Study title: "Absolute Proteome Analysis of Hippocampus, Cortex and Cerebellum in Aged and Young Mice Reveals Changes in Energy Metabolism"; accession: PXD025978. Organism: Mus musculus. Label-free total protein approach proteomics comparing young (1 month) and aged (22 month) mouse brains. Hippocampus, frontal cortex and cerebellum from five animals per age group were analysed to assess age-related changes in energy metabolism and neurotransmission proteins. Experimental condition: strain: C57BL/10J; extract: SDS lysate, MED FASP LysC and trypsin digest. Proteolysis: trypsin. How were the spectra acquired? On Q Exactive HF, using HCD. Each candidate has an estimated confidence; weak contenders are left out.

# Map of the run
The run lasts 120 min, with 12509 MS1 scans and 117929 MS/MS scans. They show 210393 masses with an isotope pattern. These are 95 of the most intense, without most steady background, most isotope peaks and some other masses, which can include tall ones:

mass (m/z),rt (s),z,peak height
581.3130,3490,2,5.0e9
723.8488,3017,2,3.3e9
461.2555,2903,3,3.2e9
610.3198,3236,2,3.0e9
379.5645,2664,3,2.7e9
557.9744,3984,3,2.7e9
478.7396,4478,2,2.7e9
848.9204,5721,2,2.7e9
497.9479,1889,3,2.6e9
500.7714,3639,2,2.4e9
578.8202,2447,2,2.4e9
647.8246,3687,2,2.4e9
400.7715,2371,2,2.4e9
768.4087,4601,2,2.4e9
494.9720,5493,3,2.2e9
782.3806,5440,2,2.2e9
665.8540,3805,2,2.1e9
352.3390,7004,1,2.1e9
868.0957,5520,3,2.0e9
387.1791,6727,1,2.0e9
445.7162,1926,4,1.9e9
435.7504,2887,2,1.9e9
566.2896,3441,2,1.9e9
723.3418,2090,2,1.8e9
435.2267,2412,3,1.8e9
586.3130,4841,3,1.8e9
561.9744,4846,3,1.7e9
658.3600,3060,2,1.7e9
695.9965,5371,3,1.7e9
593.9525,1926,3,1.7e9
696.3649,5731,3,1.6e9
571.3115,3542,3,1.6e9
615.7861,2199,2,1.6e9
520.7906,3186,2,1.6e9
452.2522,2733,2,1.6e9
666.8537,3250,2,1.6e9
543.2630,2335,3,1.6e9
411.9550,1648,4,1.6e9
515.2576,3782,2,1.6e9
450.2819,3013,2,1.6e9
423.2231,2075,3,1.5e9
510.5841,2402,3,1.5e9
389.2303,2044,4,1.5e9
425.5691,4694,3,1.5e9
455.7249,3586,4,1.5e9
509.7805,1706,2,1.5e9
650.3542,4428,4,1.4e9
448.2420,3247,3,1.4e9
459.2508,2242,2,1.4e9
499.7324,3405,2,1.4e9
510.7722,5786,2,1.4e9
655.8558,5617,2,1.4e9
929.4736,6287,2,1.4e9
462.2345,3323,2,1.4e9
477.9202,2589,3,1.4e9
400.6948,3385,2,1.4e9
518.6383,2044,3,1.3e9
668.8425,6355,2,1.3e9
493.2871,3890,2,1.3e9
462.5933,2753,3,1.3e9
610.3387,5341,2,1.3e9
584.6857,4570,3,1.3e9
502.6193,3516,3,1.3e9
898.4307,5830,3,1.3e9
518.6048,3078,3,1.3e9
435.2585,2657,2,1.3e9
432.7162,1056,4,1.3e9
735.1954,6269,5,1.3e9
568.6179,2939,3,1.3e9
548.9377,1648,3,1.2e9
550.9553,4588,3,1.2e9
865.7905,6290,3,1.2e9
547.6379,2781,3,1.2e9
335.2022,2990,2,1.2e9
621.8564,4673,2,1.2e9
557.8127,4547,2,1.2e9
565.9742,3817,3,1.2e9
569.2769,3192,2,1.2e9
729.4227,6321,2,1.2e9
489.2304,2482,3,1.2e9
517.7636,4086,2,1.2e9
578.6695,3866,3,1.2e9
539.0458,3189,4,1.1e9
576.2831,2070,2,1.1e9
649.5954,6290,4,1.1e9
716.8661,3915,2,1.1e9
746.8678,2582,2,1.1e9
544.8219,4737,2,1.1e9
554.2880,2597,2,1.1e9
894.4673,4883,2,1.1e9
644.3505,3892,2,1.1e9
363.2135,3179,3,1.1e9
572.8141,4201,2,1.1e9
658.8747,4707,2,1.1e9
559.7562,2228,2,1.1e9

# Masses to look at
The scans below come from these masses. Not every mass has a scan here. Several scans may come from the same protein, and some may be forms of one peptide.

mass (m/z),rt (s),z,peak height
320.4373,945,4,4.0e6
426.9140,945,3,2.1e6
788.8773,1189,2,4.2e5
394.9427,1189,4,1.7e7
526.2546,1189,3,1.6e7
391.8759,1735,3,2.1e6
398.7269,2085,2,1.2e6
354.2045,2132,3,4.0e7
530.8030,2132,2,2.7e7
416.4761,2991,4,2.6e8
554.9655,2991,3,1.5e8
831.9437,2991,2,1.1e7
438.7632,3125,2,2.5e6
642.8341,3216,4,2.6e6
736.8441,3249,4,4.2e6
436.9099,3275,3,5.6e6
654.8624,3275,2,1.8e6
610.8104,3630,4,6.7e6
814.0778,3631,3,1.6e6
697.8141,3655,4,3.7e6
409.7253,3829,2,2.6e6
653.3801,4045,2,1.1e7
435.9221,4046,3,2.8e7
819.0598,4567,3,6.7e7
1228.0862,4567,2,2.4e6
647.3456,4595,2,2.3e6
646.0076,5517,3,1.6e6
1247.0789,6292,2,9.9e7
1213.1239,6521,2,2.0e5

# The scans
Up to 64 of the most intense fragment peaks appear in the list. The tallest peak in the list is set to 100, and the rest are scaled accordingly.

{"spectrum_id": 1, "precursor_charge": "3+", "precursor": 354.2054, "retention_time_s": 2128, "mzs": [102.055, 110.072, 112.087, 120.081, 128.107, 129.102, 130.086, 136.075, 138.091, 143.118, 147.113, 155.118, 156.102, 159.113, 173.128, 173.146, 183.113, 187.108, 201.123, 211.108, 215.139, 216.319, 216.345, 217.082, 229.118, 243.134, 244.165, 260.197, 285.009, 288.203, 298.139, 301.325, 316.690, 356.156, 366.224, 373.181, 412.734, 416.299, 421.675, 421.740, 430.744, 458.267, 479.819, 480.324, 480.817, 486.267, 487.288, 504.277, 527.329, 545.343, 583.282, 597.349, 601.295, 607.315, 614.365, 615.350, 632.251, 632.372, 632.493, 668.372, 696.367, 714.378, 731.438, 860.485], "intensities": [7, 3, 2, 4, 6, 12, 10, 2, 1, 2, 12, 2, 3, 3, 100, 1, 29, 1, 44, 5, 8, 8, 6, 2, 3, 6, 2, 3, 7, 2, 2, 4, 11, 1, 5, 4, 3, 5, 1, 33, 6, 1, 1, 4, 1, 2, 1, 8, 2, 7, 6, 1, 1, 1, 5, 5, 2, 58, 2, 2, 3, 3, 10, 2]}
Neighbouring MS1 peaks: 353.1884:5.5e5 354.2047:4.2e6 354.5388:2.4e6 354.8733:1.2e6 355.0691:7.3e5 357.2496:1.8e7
Fragment ions: 147.113: y1 | 260.197: y2 | 416.299: y3 | 545.343: y4 | 632.372: y5 | 316.690: y5^2 | 731.438: y6 | 366.224: y6^2 | 860.485: y7 | 430.744: y7^2 | 487.288: y8^2 | 201.123: b2 | 129.102: y1-H2O | 130.086: y1-NH3 | 527.329: y4-H2O | 614.365: y5-H2O | 615.350: y5-NH3 | 421.740: y7-H2O^2 | 183.113: b2-H2O | 173.128: a2 | 159.113: int(VS-CO) | 187.108: int(VS) | 211.108: int(EV-H2O) | 215.139: int(LE-CO) | 217.082: int(SE) | 229.118: int(EV) | 243.134: int(LE) | 373.181: int(SER) | 486.267: int(SERL) | 102.055: immonium E | 112.087: immonium R-NH3
Leading candidate: SLEVSERLK
Estimated probability: 0.99
Protein: cAMP-dependent protein kinase type II-beta regulatory subunit (Prkar2b, P31324)

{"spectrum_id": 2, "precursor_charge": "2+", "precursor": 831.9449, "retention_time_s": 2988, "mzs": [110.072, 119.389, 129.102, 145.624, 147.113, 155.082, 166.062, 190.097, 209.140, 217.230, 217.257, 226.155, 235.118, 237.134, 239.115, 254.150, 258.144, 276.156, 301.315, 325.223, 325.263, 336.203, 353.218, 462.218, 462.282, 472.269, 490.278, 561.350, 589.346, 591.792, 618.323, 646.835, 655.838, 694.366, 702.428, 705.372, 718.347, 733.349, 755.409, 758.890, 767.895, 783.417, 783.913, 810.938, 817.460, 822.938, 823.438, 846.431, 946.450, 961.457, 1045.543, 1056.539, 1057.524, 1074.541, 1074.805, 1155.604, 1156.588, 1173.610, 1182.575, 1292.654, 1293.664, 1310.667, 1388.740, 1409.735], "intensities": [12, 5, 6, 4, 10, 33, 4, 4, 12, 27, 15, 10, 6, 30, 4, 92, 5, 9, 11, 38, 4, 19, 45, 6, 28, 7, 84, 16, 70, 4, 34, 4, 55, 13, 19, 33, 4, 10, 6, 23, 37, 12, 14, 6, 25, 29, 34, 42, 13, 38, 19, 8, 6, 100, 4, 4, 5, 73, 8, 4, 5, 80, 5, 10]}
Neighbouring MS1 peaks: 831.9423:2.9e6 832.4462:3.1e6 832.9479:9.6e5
Fragment ions: 147.113: y1 | 276.156: y2 | 462.218: y4 | 618.323: y5 | 733.349: y6 | 846.431: y7 | 961.457: y8 | 1074.541: y9 | 1173.610: y10 | 1310.667: y11 | 655.838: y11^2 | 1409.735: y12 | 705.372: y12^2 | 783.417: y14^2 | 155.082: b2 | 254.150: b3 | 353.218: b4 | 490.278: b5 | 589.346: b6 | 702.428: b7 | 817.460: b8 | 694.366: b13^2 | 758.890: b14^2 | 129.102: y1-H2O | 258.144: y2-H2O | 1056.539: y9-H2O | 1057.524: y9-NH3 | 1155.604: y10-H2O | 1156.588: y10-NH3 | 1292.654: y11-H2O | 646.835: y11-H2O^2 | 472.269: b5-H2O | 226.155: a3 | 325.223: a4 | 462.282: a5 | 561.350: a6 | 822.938: parent-H2O^2 | 209.140: int(VH-CO) | 237.134: int(VH) | 336.203: int(VVH) | 110.072: immonium H | 783.913: y14^2 isotope | 823.438: parent-H2O^2 isotope | 1293.664: y11-H2O isotope
Leading candidate: PGVVHVIDIDRGEEK
Estimated probability: 0.99
Protein: Aquaporin-4 (Aqp4, P55088)

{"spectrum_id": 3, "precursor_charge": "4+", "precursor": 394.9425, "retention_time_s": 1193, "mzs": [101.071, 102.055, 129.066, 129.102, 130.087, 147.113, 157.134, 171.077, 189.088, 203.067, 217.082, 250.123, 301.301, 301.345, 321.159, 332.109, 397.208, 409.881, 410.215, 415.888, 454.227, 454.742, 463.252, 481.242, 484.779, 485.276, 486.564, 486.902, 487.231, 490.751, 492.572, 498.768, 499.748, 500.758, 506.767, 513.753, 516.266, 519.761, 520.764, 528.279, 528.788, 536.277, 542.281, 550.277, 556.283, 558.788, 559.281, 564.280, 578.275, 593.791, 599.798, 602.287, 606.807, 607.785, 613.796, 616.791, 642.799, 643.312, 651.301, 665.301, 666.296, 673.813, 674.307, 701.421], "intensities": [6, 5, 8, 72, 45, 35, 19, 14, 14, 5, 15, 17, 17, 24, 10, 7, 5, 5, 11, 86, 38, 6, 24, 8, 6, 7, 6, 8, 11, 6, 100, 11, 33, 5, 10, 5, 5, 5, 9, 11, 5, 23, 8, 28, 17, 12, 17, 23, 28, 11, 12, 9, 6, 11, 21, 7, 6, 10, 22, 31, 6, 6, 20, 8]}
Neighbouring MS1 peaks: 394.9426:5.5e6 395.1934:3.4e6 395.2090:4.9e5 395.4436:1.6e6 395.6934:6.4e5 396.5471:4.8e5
Fragment ions: 147.113: y1 | 250.123: y2 | 321.159: y3 | 481.242: y8^2 | 415.888: y10^3 | 454.227: y11^3 | 492.572: y12^3 | 217.082: b2 | 332.109: b3 | 564.280: b9^2 | 129.102: y1-H2O | 130.087: y1-NH3 | 189.088: a2 | 101.071: immonium Q | 102.055: immonium E
Leading candidate: TDDQRNRLQEACK
Estimated probability: 0.99
Protein: cAMP-dependent protein kinase type II-beta regulatory subunit (Prkar2b, P31324)

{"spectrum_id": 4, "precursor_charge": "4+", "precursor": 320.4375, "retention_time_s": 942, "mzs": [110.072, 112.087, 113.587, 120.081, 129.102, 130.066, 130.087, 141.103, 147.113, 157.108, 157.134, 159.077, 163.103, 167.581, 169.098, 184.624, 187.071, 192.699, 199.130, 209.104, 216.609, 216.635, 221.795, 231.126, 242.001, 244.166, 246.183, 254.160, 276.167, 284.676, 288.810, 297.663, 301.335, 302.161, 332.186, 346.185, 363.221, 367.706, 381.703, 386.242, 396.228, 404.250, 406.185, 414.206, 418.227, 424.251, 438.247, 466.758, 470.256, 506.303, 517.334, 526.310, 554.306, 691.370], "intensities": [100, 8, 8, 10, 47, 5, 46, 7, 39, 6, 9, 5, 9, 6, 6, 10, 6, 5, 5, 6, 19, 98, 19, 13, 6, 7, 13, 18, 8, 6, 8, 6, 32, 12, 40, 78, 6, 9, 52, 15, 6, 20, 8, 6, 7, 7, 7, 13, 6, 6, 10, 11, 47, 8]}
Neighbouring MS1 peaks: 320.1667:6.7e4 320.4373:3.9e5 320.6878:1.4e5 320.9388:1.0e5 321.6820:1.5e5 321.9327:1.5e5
Fragment ions: 147.113: y1 | 246.183: y2 | 404.250: y4 | 517.334: y5 | 363.221: y7^2 | 254.160: b2 | 163.103: b3^2 | 396.228: b4 | 554.306: b6 | 691.370: b7 | 346.185: b7^2 | 231.126: b7^3 | 381.703: b8^2 | 438.247: b9^2 | 466.758: b10^2 | 129.102: y1-H2O | 130.087: y1-NH3 | 386.242: y4-H2O | 526.310: a6 | 159.077: int(AS) | 209.104: int(AH) | 110.072: immonium H | 112.087: immonium R-NH3
Leading candidate: PRAASAHAIGTVK
Estimated probability: 0.99
Protein: cAMP-dependent protein kinase type II-beta regulatory subunit (Prkar2b, P31324)

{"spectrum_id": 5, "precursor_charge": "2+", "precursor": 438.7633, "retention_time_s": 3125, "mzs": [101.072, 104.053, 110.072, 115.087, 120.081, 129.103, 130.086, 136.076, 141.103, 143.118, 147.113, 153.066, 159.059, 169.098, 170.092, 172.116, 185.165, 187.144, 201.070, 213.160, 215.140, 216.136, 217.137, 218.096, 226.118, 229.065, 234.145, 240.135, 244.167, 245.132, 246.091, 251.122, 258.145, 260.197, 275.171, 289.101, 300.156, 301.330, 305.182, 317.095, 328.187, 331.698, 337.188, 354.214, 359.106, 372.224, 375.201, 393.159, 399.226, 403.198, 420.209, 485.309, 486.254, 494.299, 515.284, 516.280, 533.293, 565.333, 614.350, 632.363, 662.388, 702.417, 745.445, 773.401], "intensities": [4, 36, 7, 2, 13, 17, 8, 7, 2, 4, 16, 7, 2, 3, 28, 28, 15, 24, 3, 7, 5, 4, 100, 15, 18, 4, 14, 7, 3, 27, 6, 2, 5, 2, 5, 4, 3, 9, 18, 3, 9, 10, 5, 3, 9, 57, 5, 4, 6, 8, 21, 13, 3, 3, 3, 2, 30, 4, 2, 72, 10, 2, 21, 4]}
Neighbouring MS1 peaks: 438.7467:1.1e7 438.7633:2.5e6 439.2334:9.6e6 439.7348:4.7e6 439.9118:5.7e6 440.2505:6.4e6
Fragment ions: 147.113: y1 | 260.197: y2 | 494.299: y4 | 565.333: y5 | 662.388: y6 | 331.698: y6^2 | 215.140: b2 | 129.103: y1-H2O | 130.086: y1-NH3 | 187.144: a2 | 136.076: immonium Y
Leading candidate: TLPAAYIK
Estimated probability: 0.90
Protein: Regulating synaptic membrane exocytosis protein 4 (Rims4, P60191)
Further peaks fit a co-eluting peptide: MLVIDASK [z=2] - 234.145: y2 | 245.132: b2 | 305.182: y3 | 420.209: y4 | 533.293: y5 | 632.363: y6 | 745.445: y7

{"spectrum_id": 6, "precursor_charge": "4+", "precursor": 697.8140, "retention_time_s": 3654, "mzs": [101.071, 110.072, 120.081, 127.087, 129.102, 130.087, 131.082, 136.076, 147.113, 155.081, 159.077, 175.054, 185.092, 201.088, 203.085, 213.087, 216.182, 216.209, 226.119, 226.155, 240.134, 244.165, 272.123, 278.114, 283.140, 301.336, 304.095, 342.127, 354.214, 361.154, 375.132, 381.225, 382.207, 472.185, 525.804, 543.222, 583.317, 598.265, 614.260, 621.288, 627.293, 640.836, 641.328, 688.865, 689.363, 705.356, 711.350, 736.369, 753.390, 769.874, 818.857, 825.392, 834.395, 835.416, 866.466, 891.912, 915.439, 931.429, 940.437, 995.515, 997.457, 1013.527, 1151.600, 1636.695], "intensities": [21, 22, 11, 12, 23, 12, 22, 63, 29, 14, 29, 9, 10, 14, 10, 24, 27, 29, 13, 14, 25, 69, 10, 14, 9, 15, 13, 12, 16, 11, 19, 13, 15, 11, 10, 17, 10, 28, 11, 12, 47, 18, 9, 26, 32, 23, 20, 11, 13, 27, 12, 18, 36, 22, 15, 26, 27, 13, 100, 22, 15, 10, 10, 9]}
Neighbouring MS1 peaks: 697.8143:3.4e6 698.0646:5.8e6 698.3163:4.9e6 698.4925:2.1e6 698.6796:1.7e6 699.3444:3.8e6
Fragment ions: 147.113: y1 | 244.165: y2 | 381.225: y3 | 525.804: y9^2 | 583.317: y10^2 | 640.836: y11^2 | 705.356: y12^2 | 769.874: y13^2 | 834.395: y14^2 | 891.912: y15^2 | 940.437: y16^2 | 627.293: y16^3 | 997.457: y17^2 | 159.077: b2 | 361.154: b4 | 129.102: y1-H2O | 130.087: y1-NH3 | 226.155: y2-H2O | 825.392: y14-H2O^2 | 931.429: y16-H2O^2 | 240.134: b3-H2O | 543.222: b6-H2O | 614.260: b7-H2O | 131.082: a2 | 175.054: int(CA) | 185.092: int(PD-CO) | 201.088: int(AE) | 203.085: int(VC) | 213.087: int(PD) | 272.123: int(AEA) | 278.114: int(YN) | 304.095: int(CAE) | 342.127: int(PDE) | 375.132: int(CAEA) | 110.072: immonium H | 136.076: immonium Y
Leading candidate: ASVCAEAYNPDEEEDDAESRIIHPK
Estimated probability: 0.99
Protein: cAMP-dependent protein kinase type II-beta regulatory subunit (Prkar2b, P31324)

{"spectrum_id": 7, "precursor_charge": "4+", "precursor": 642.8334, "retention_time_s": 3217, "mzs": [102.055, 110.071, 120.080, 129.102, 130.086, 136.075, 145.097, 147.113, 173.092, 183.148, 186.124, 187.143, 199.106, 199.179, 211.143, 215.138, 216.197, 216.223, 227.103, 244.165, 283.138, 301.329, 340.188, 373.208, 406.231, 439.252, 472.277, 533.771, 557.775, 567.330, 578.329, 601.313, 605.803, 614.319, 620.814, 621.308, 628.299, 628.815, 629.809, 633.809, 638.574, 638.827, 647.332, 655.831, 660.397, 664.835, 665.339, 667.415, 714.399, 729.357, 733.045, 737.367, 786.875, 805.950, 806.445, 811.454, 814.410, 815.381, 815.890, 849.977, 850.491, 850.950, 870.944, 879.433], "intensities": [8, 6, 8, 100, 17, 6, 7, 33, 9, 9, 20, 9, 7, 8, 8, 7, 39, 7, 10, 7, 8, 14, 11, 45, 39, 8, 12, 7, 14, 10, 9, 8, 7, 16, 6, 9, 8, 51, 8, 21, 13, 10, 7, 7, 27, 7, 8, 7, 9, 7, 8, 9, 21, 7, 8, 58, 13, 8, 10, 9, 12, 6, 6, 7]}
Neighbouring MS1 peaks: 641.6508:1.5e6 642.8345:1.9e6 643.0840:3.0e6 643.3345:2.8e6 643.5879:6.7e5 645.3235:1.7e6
Fragment ions: 147.113: y1 | 373.208: y3 | 472.277: y4 | 601.313: y5 | 714.399: y6 | 811.454: y7 | 406.231: y7^2 | 620.814: y11^2 | 733.045: y19^3 | 557.775: b9^2 | 614.319: b10^2 | 664.835: b11^2 | 729.357: b12^2 | 786.875: b13^2 | 815.381: b14^2 | 879.433: b15^2 | 129.102: y1-H2O | 130.086: y1-NH3 | 120.080: b2-H2O^2 | 605.803: b10-NH3^2 | 655.831: b11-H2O^2 | 638.574: parent-NH3^4 | 340.188: int(PLE) | 439.252: int(PLEV) | 102.055: immonium E | 638.827: parent-NH3^4 isotope | 665.339: b11^2 isotope
Leading candidate: KQDNRETIELTEDGKPLEVPEK
Estimated probability: 0.99
Protein: Vesicular glutamate transporter 2 (Slc17a6, Q8BLE7)

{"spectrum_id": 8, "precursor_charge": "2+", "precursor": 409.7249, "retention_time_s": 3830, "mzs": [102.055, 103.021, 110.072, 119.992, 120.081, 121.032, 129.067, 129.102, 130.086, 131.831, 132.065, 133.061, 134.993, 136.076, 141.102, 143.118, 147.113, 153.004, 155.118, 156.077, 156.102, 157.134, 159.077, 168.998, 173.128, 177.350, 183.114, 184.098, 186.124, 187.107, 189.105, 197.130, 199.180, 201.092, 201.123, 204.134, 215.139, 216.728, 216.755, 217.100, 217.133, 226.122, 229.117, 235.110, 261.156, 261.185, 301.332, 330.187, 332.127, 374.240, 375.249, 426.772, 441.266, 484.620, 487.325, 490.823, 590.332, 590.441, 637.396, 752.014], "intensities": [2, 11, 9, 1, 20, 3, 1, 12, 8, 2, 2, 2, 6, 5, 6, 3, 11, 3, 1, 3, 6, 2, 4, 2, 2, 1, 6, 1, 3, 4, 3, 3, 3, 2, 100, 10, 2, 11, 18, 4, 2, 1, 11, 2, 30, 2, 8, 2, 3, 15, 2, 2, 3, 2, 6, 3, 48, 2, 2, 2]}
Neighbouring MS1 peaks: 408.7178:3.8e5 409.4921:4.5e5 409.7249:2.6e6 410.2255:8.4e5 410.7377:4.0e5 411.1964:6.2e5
Fragment ions: 147.113: y1 | 204.134: y2 | 261.156: y3 | 374.240: y4 | 487.325: y5 | 590.332: y6 | 229.117: b2 | 332.127: b3 | 129.102: y1-H2O | 130.086: y1-NH3 | 186.124: y2-H2O | 187.107: y2-NH3 | 201.123: a2 | 189.105: int(IC-CO) | 217.100: int(IC)
Leading candidate: DICLIGGK
Estimated probability: 0.99
Protein: von Willebrand factor A domain-containing protein 8 (Vwa8, Q8CC88)

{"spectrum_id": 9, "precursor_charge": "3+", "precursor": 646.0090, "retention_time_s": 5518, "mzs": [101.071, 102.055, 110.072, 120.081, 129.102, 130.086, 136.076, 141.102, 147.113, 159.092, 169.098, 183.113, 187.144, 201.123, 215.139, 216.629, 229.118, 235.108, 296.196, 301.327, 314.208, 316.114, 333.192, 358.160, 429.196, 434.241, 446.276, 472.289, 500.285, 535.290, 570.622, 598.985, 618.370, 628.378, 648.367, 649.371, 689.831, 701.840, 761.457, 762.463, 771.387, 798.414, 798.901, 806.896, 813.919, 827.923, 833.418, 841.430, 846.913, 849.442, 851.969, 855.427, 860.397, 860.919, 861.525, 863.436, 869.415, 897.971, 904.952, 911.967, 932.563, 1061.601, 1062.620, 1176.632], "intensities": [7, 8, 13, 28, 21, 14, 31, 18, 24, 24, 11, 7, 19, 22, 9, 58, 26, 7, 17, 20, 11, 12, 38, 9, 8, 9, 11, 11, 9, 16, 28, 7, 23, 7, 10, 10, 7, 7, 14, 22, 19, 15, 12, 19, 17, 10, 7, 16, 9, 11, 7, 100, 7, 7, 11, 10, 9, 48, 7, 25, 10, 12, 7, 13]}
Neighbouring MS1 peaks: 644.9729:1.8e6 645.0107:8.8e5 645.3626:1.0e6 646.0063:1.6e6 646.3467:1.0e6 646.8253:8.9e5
Fragment ions: none made
Leading candidate: not identified
Seems to contain ions of: IDEAVLITWTK [z=2] - 147.113: y1 | 229.118: b2 | 358.160: b3 | 429.196: b4 | 434.241: y3 | 535.290: y4 | 648.367: y5 | 761.457: y6

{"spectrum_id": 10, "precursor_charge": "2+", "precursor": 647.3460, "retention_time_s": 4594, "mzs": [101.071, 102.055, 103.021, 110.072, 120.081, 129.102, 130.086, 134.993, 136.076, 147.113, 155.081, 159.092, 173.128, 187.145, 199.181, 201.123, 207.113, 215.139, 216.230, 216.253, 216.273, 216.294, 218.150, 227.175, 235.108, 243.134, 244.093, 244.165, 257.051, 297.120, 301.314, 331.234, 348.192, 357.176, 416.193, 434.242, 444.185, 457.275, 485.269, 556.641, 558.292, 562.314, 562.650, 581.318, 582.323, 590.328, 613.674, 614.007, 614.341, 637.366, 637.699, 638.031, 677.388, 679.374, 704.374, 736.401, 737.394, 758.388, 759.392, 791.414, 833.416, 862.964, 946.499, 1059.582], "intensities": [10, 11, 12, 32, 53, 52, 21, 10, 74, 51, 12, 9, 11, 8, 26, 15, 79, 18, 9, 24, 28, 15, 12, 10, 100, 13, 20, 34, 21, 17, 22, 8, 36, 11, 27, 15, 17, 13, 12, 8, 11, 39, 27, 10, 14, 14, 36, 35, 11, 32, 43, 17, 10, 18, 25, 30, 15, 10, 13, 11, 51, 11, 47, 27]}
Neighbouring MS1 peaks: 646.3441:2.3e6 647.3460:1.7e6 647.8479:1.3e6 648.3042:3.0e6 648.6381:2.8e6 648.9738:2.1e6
Fragment ions: 147.113: y1 | 218.150: y2 | 331.234: y3 | 434.242: y4 | 833.416: y8 | 946.499: y9 | 1059.582: y10 | 235.108: b2 | 348.192: b3 | 129.102: y1-H2O | 130.086: y1-NH3 | 201.123: y2-NH3 | 207.113: a2 | 357.176: int(LEN) | 102.055: immonium E | 136.076: immonium Y
Leading candidate: AYLLENGVCIAK
Estimated probability: 0.99
Protein: Regulating synaptic membrane exocytosis protein 4 (Rims4, P60191)

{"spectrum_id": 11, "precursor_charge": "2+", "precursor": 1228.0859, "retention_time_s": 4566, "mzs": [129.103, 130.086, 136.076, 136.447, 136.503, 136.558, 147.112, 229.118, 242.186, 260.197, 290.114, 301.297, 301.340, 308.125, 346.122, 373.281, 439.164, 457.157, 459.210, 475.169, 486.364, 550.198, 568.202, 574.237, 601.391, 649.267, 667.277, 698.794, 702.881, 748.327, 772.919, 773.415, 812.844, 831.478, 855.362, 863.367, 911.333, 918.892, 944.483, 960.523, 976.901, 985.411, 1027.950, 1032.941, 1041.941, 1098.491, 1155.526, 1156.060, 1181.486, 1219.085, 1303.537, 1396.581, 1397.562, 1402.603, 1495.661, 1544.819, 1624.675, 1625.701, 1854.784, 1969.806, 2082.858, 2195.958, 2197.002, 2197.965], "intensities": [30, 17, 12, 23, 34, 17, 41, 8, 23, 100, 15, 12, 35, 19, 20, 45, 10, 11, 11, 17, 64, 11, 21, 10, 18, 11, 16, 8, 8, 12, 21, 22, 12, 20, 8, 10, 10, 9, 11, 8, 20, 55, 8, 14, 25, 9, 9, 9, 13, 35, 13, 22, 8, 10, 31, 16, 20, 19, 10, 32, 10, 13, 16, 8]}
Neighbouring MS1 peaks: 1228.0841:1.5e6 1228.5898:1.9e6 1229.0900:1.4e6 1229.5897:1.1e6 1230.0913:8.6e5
Fragment ions: 147.112: y1 | 260.197: y2 | 373.281: y3 | 486.364: y4 | 601.391: y5 | 831.478: y7 | 960.523: y8 | 1544.819: y13 | 772.919: y13^2 | 944.483: y16^2 | 1156.060: y19^2 | 308.125: b3 | 439.164: b4 | 568.202: b5 | 667.277: b6 | 911.333: b8 | 1181.486: b10 | 1396.581: b12 | 698.794: b12^2 | 1495.661: b13 | 748.327: b13^2 | 1624.675: b14 | 812.844: b14^2 | 863.367: b15^2 | 1854.784: b16 | 1969.806: b17 | 985.411: b17^2 | 2082.858: b18 | 1041.941: b18^2 | 2195.958: b19 | 1098.491: b19^2 | 129.103: y1-H2O | 130.086: y1-NH3 | 242.186: y2-H2O | 290.114: b3-H2O | 550.198: b5-H2O | 649.267: b6-H2O | 918.892: b16-H2O^2 | 976.901: b17-NH3^2 | 1032.941: b18-H2O^2 | 1219.085: parent-H2O^2 | 229.118: int(EV) | 346.122: int(TED) | 459.210: int(VETE) | 475.169: int(ETED) | 136.076: immonium Y | 773.415: y13^2 isotope
Leading candidate: GSYMEVEDNRSQVETEDLILK
Estimated probability: 0.99
Protein: Aquaporin-4 (Aqp4, P55088)

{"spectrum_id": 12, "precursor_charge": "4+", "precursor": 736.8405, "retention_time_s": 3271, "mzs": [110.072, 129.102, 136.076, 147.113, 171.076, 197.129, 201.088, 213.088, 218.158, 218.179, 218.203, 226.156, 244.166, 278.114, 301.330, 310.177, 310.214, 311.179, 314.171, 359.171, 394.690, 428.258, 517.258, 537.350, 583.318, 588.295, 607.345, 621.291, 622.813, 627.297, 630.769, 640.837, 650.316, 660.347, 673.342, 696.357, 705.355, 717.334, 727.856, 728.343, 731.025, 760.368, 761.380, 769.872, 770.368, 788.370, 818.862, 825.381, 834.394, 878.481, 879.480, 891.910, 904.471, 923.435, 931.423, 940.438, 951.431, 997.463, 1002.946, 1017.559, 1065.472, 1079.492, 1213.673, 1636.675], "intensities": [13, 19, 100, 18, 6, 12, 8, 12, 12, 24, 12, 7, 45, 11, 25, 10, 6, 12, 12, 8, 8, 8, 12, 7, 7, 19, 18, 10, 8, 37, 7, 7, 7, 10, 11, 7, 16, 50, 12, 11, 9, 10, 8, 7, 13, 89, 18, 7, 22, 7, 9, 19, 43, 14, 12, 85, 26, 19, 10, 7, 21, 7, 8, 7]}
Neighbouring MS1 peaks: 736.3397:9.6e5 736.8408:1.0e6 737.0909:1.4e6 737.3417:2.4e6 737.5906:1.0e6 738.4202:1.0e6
Relative to scan 6, this peptide measures about 156.11 Da heavier. Recurring here: scan 6's y11^2, y12^2, y13^2, y14^2, y15^2, y16^2, y16^3 and y17^2. Moved by the same mass: scan 6's b4 to 517.258 (b5 here).
Fragment ions: 147.113: y1 | 244.166: y2 | 583.318: y10^2 | 640.837: y11^2 | 705.355: y12^2 | 769.872: y13^2 | 834.394: y14^2 | 891.910: y15^2 | 940.438: y16^2 | 627.297: y16^3 | 997.463: y17^2 | 517.258: b5 | 588.295: b6 | 717.334: b7 | 359.171: b7^2 | 788.370: b8 | 394.690: b8^2 | 951.431: b9 | 1065.472: b10 | 129.102: y1-H2O | 226.156: y2-H2O | 696.357: y12-H2O^2 | 825.381: y14-H2O^2 | 931.423: y16-H2O^2 | 770.368: b8-H2O | 630.769: b12-NH3^2 | 923.435: a9 | 201.088: int(AE) | 213.088: int(PD) | 278.114: int(YN) | 110.072: immonium H | 136.076: immonium Y
Leading candidate: RASVCAEAYNPDEEEDDAESRIIHPK
Estimated probability: 0.99
Protein: cAMP-dependent protein kinase type II-beta regulatory subunit (Prkar2b, P31324)

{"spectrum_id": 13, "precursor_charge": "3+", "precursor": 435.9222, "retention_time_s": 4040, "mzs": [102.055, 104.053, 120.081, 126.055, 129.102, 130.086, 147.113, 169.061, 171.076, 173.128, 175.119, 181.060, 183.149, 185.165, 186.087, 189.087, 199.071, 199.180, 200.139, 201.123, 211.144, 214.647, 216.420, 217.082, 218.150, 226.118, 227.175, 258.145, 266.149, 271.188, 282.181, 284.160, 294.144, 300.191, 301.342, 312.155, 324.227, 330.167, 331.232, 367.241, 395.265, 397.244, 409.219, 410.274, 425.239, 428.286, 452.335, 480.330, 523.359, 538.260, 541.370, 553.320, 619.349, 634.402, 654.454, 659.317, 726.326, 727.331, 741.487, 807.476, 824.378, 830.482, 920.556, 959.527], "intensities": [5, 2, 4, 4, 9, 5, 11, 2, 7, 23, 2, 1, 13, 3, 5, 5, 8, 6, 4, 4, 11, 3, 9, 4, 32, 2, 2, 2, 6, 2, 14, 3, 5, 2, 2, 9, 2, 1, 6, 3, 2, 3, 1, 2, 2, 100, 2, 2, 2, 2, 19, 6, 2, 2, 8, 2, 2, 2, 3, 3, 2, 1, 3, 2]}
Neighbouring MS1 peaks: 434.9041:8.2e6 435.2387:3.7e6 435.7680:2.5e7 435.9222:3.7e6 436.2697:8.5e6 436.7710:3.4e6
Fragment ions: 147.113: y1 | 807.476: y6 | 920.556: y7 | 553.320: y9^2 | 201.123: b2 | 258.145: b3 | 129.102: y1-H2O | 130.086: y1-NH3 | 173.128: a2 | 102.055: immonium E
Leading candidate: SLGQIYRVLEK
Estimated probability: 0.90
Protein: Vesicular glutamate transporter 2 (Slc17a6, Q8BLE7)
Further peaks fit a co-eluting peptide: ESLLPIAK [z=2] - 217.082: b2 | 218.150: y2 | 330.167: b3 | 331.232: y3 | 428.286: y4 | 541.370: y5 | 654.454: y6 | 741.487: y7

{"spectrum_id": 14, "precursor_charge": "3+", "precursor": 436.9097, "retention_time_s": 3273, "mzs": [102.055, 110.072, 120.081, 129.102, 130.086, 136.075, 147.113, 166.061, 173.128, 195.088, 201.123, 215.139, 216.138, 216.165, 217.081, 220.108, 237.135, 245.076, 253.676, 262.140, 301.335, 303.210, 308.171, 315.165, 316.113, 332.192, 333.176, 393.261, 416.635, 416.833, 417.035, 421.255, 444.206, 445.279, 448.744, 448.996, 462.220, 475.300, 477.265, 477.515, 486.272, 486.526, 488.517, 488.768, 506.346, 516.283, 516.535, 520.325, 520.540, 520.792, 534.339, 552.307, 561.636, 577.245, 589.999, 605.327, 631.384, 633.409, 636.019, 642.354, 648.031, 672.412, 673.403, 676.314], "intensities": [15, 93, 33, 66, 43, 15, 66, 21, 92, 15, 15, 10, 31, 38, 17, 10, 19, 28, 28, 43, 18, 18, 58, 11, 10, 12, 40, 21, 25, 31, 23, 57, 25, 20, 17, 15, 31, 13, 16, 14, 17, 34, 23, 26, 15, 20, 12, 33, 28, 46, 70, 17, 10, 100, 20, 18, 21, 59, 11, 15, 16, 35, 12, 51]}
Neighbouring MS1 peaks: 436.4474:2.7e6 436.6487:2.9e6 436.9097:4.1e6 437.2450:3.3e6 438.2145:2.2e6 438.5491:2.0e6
Fragment ions: 147.113: y1 | 262.140: y2 | 333.176: y3 | 462.220: y4 | 577.245: y5 | 676.314: y6 | 308.171: b3 | 421.255: b4 | 534.339: b5 | 633.409: b6 | 129.102: y1-H2O | 130.086: y1-NH3 | 315.165: y3-H2O | 444.206: y4-H2O | 393.261: a4 | 506.346: a5 | 195.088: int(GH) | 217.081: int(DE-CO) | 245.076: int(DE) | 316.113: int(DEA) | 102.055: immonium E | 110.072: immonium H
Leading candidate: LGHILVVDEADK
Estimated probability: 0.99
Protein: von Willebrand factor A domain-containing protein 8 (Vwa8, Q8CC88)

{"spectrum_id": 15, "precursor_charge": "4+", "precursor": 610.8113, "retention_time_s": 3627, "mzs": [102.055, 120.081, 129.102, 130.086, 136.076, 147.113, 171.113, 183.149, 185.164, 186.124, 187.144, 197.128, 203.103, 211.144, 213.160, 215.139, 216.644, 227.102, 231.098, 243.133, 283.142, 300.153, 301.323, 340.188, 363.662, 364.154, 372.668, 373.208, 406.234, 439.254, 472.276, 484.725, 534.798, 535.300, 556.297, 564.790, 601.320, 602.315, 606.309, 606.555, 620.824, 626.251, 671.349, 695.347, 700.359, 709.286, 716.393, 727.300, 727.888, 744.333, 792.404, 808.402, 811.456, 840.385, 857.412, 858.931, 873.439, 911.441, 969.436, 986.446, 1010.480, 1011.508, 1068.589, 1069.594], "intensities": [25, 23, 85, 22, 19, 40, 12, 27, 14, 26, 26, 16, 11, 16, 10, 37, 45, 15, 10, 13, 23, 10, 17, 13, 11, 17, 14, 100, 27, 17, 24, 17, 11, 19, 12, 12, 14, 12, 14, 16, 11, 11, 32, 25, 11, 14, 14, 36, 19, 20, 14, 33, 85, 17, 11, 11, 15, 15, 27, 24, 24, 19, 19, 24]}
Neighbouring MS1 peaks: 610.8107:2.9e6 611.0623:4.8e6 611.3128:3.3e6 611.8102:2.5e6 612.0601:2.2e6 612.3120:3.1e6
Against scan 7, the neutral mass is about 128.09 Da lighter. The peaks in common include scan 7's y1, y3, y4, y5, y7, y7^2 and y11^2.
Fragment ions: 147.113: y1 | 373.208: y3 | 472.276: y4 | 601.320: y5 | 811.456: y7 | 406.234: y7^2 | 620.824: y11^2 | 671.349: y12^2 | 727.888: y13^2 | 792.404: y14^2 | 744.333: b6 | 372.668: b6^2 | 857.412: b7 | 986.446: b8 | 129.102: y1-H2O | 130.086: y1-NH3 | 626.251: b5-NH3 | 727.300: b6-NH3 | 363.662: b6-H2O^2 | 364.154: b6-NH3^2 | 840.385: b7-NH3 | 969.436: b8-NH3 | 484.725: b8-H2O^2 | 606.309: parent-H2O^4 | 606.555: parent-NH3^4 | 183.149: int(PL-CO) | 186.124: int(GK) | 187.144: int(TI-CO) | 197.128: int(VP) | 203.103: int(ET-CO) | 211.144: int(PL) | 215.139: int(TI) | 227.102: int(PE) | 231.098: int(ET) | 243.133: int(IE) | 340.188: int(PLE) | 439.254: int(PLEV) | 102.055: immonium E
Leading candidate: QDNRETIELTEDGKPLEVPEK
Estimated probability: 0.99
Protein: Vesicular glutamate transporter 2 (Slc17a6, Q8BLE7)

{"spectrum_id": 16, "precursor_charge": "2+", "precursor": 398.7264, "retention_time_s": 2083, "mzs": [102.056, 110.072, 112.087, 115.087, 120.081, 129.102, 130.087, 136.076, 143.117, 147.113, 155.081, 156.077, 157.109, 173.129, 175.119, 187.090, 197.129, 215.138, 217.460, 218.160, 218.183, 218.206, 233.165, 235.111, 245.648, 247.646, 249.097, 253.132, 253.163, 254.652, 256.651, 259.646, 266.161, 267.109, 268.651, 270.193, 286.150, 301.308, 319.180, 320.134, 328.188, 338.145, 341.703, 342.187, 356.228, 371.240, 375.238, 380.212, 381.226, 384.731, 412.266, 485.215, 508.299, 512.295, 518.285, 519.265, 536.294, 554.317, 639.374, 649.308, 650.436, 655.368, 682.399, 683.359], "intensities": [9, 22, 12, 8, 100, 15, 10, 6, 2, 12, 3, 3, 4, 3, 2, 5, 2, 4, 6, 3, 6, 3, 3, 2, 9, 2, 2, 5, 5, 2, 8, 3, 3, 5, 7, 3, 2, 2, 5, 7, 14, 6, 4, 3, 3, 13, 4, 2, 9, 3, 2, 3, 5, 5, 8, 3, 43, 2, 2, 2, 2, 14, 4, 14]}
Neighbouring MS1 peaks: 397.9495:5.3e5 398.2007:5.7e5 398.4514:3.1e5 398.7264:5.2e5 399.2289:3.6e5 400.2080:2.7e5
Fragment ions: 147.113: y1 | 286.150: b2 | 536.294: b4 | 268.651: b4^2 | 129.102: y1-H2O | 130.087: y1-NH3 | 381.226: b3-H2O | 518.285: b4-H2O | 519.265: b4-NH3 | 259.646: b4-H2O^2 | 102.056: a1 | 371.240: a3 | 508.299: a4 | 110.072: immonium H | 112.087: immonium R-NH3
Leading candidate: ERLHGGK
Estimated probability: 0.25
Protein: MAX gene-associated protein (Mga, A2AWL7), if the peptide is right

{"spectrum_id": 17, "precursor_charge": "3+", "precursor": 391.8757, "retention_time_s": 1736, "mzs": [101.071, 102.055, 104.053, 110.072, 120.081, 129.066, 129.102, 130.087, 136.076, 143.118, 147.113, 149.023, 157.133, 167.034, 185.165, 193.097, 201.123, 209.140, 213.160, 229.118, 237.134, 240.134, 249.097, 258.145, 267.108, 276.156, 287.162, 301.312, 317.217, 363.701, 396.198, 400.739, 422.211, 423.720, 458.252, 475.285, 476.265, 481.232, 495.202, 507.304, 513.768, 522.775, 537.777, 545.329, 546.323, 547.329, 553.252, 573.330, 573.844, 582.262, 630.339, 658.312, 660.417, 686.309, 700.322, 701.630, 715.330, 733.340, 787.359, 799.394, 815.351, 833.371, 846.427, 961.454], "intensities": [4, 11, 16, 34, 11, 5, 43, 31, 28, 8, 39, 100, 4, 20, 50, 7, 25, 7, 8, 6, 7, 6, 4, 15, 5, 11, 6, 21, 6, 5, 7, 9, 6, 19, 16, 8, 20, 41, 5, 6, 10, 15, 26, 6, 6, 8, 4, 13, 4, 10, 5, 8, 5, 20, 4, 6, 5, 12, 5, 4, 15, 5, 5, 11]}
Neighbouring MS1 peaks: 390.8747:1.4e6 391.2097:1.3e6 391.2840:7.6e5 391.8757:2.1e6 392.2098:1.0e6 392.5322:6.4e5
Compared with scan 2, this peptide measures about 489.27 Da lighter. The peaks in common include that scan's y1, y2, y6, y7 and y8. Shifted by that mass: that scan's b7 to 213.160 (b2 here).
Fragment ions: 147.113: y1 | 276.156: y2 | 733.340: y6 | 846.427: y7 | 423.720: y7^2 | 961.454: y8 | 481.232: y8^2 | 537.777: y9^2 | 213.160: b2 | 129.102: y1-H2O | 130.087: y1-NH3 | 258.145: y2-H2O | 715.330: y6-H2O | 185.165: a2 | 102.055: immonium E
Leading candidate: VIDIDRGEEK
Estimated probability: 0.99
Protein: Aquaporin-4 (Aqp4, P55088)

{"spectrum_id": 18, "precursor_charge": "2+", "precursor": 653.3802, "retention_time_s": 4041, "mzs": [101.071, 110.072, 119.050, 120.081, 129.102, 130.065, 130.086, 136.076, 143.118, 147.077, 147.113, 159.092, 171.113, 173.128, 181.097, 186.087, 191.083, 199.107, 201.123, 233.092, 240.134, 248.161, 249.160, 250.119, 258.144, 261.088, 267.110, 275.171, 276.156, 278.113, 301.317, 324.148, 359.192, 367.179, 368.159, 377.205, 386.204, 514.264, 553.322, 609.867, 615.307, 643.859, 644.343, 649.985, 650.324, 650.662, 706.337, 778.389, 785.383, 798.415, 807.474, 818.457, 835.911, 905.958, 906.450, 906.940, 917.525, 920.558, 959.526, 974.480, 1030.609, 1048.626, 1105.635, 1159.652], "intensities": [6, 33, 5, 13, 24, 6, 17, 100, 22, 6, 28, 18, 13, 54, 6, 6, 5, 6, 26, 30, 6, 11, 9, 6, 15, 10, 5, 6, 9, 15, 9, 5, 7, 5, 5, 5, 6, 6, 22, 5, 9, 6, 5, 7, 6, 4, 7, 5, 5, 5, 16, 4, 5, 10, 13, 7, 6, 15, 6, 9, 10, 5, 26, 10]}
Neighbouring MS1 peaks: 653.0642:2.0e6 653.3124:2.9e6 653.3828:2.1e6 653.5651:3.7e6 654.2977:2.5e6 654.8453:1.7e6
Same neutral mass as scan 13, in a different charge state and at about the same time. The peaks in common include that scan's b2, b3, y1, y6, y7 and y9^2.
Fragment ions: 147.113: y1 | 276.156: y2 | 807.474: y6 | 920.558: y7 | 1048.626: y8 | 1105.635: y9 | 553.322: y9^2 | 609.867: y10^2 | 201.123: b2 | 258.144: b3 | 386.204: b4 | 818.457: b7 | 917.525: b8 | 1030.609: b9 | 1159.652: b10 | 129.102: y1-H2O | 130.086: y1-NH3 | 240.134: b3-H2O | 644.343: b6-H2O | 173.128: a2 | 143.118: int(LG-CO) | 171.113: int(LG) | 186.087: int(GQ) | 101.071: immonium Q | 136.076: immonium Y
Leading candidate: SLGQIYRVLEK
Estimated probability: 0.99
Protein: Vesicular glutamate transporter 2 (Slc17a6, Q8BLE7)

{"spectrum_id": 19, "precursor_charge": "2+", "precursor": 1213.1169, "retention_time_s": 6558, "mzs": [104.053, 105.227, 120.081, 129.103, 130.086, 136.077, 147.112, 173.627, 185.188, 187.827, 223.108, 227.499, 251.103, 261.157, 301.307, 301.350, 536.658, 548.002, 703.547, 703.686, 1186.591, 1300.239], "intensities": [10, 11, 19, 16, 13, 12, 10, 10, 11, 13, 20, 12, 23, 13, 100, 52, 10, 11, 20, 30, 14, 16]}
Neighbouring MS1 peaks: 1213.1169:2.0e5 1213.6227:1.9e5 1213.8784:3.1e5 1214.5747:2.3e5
Fragment ions: none made
Leading candidate: no confident match

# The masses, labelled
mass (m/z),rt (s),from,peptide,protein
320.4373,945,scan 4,PRAASAHAIGTVK,Prkar2b
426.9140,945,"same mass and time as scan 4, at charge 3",PRAASAHAIGTVK,Prkar2b
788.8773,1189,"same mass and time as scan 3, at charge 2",TDDQRNRLQEACK,Prkar2b
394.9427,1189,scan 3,TDDQRNRLQEACK,Prkar2b
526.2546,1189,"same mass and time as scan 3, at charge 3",TDDQRNRLQEACK,Prkar2b
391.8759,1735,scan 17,VIDIDRGEEK,Aqp4
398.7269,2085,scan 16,ERLHGGK (only a guess),"Mga, if the peptide is right"
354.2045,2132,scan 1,SLEVSERLK,Prkar2b
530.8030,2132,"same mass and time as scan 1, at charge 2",SLEVSERLK,Prkar2b
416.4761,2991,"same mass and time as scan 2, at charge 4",PGVVHVIDIDRGEEK,Aqp4
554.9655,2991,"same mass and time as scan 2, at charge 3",PGVVHVIDIDRGEEK,Aqp4
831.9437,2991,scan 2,PGVVHVIDIDRGEEK,Aqp4
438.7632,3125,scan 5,TLPAAYIK,Rims4
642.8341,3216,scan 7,KQDNRETIELTEDGKPLEVPEK,Slc17a6
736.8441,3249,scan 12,RASVCAEAYNPDEEEDDAESRIIHPK,Prkar2b
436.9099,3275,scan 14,LGHILVVDEADK,Vwa8
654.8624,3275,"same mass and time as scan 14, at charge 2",LGHILVVDEADK,Vwa8
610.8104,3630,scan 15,QDNRETIELTEDGKPLEVPEK,Slc17a6
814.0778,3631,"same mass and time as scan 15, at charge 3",QDNRETIELTEDGKPLEVPEK,Slc17a6
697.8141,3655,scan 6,ASVCAEAYNPDEEEDDAESRIIHPK,Prkar2b
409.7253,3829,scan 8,DICLIGGK,Vwa8
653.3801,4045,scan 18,SLGQIYRVLEK,Slc17a6
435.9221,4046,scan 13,SLGQIYRVLEK,Slc17a6
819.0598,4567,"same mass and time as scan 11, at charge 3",GSYMEVEDNRSQVETEDLILK,Aqp4
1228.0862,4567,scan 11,GSYMEVEDNRSQVETEDLILK,Aqp4
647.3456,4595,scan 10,AYLLENGVCIAK,Rims4
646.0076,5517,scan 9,unassigned,-
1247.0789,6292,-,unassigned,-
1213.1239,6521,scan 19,unassigned,-

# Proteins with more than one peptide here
- Scans 1, 3, 4, 6 and 12: 5 peptides of cAMP-dependent protein kinase type II-beta regulatory subunit (Prkar2b, P31324). These scans cover residues 110-148, 277-285 and 358-370 of its 416 residues.
- Scans 2, 11 and 17: 3 peptides of Aquaporin-4 (Aqp4, P55088). These scans cover residues 275-310 of its 323 residues.
- Scans 5 and 10: 2 peptides of Regulating synaptic membrane exocytosis protein 4 (Rims4, P60191). These scans cover residues 148-167 of its 269 residues.
- Scans 7, 13, 15 and 18: 3 peptides of Vesicular glutamate transporter 2 (Slc17a6, Q8BLE7). These scans cover residues 23-55 of its 582 residues.
- Scans 8 and 14: 2 peptides of von Willebrand factor A domain-containing protein 8 (Vwa8, Q8CC88). These scans cover residues 441-448 and 839-850 of its 1905 residues.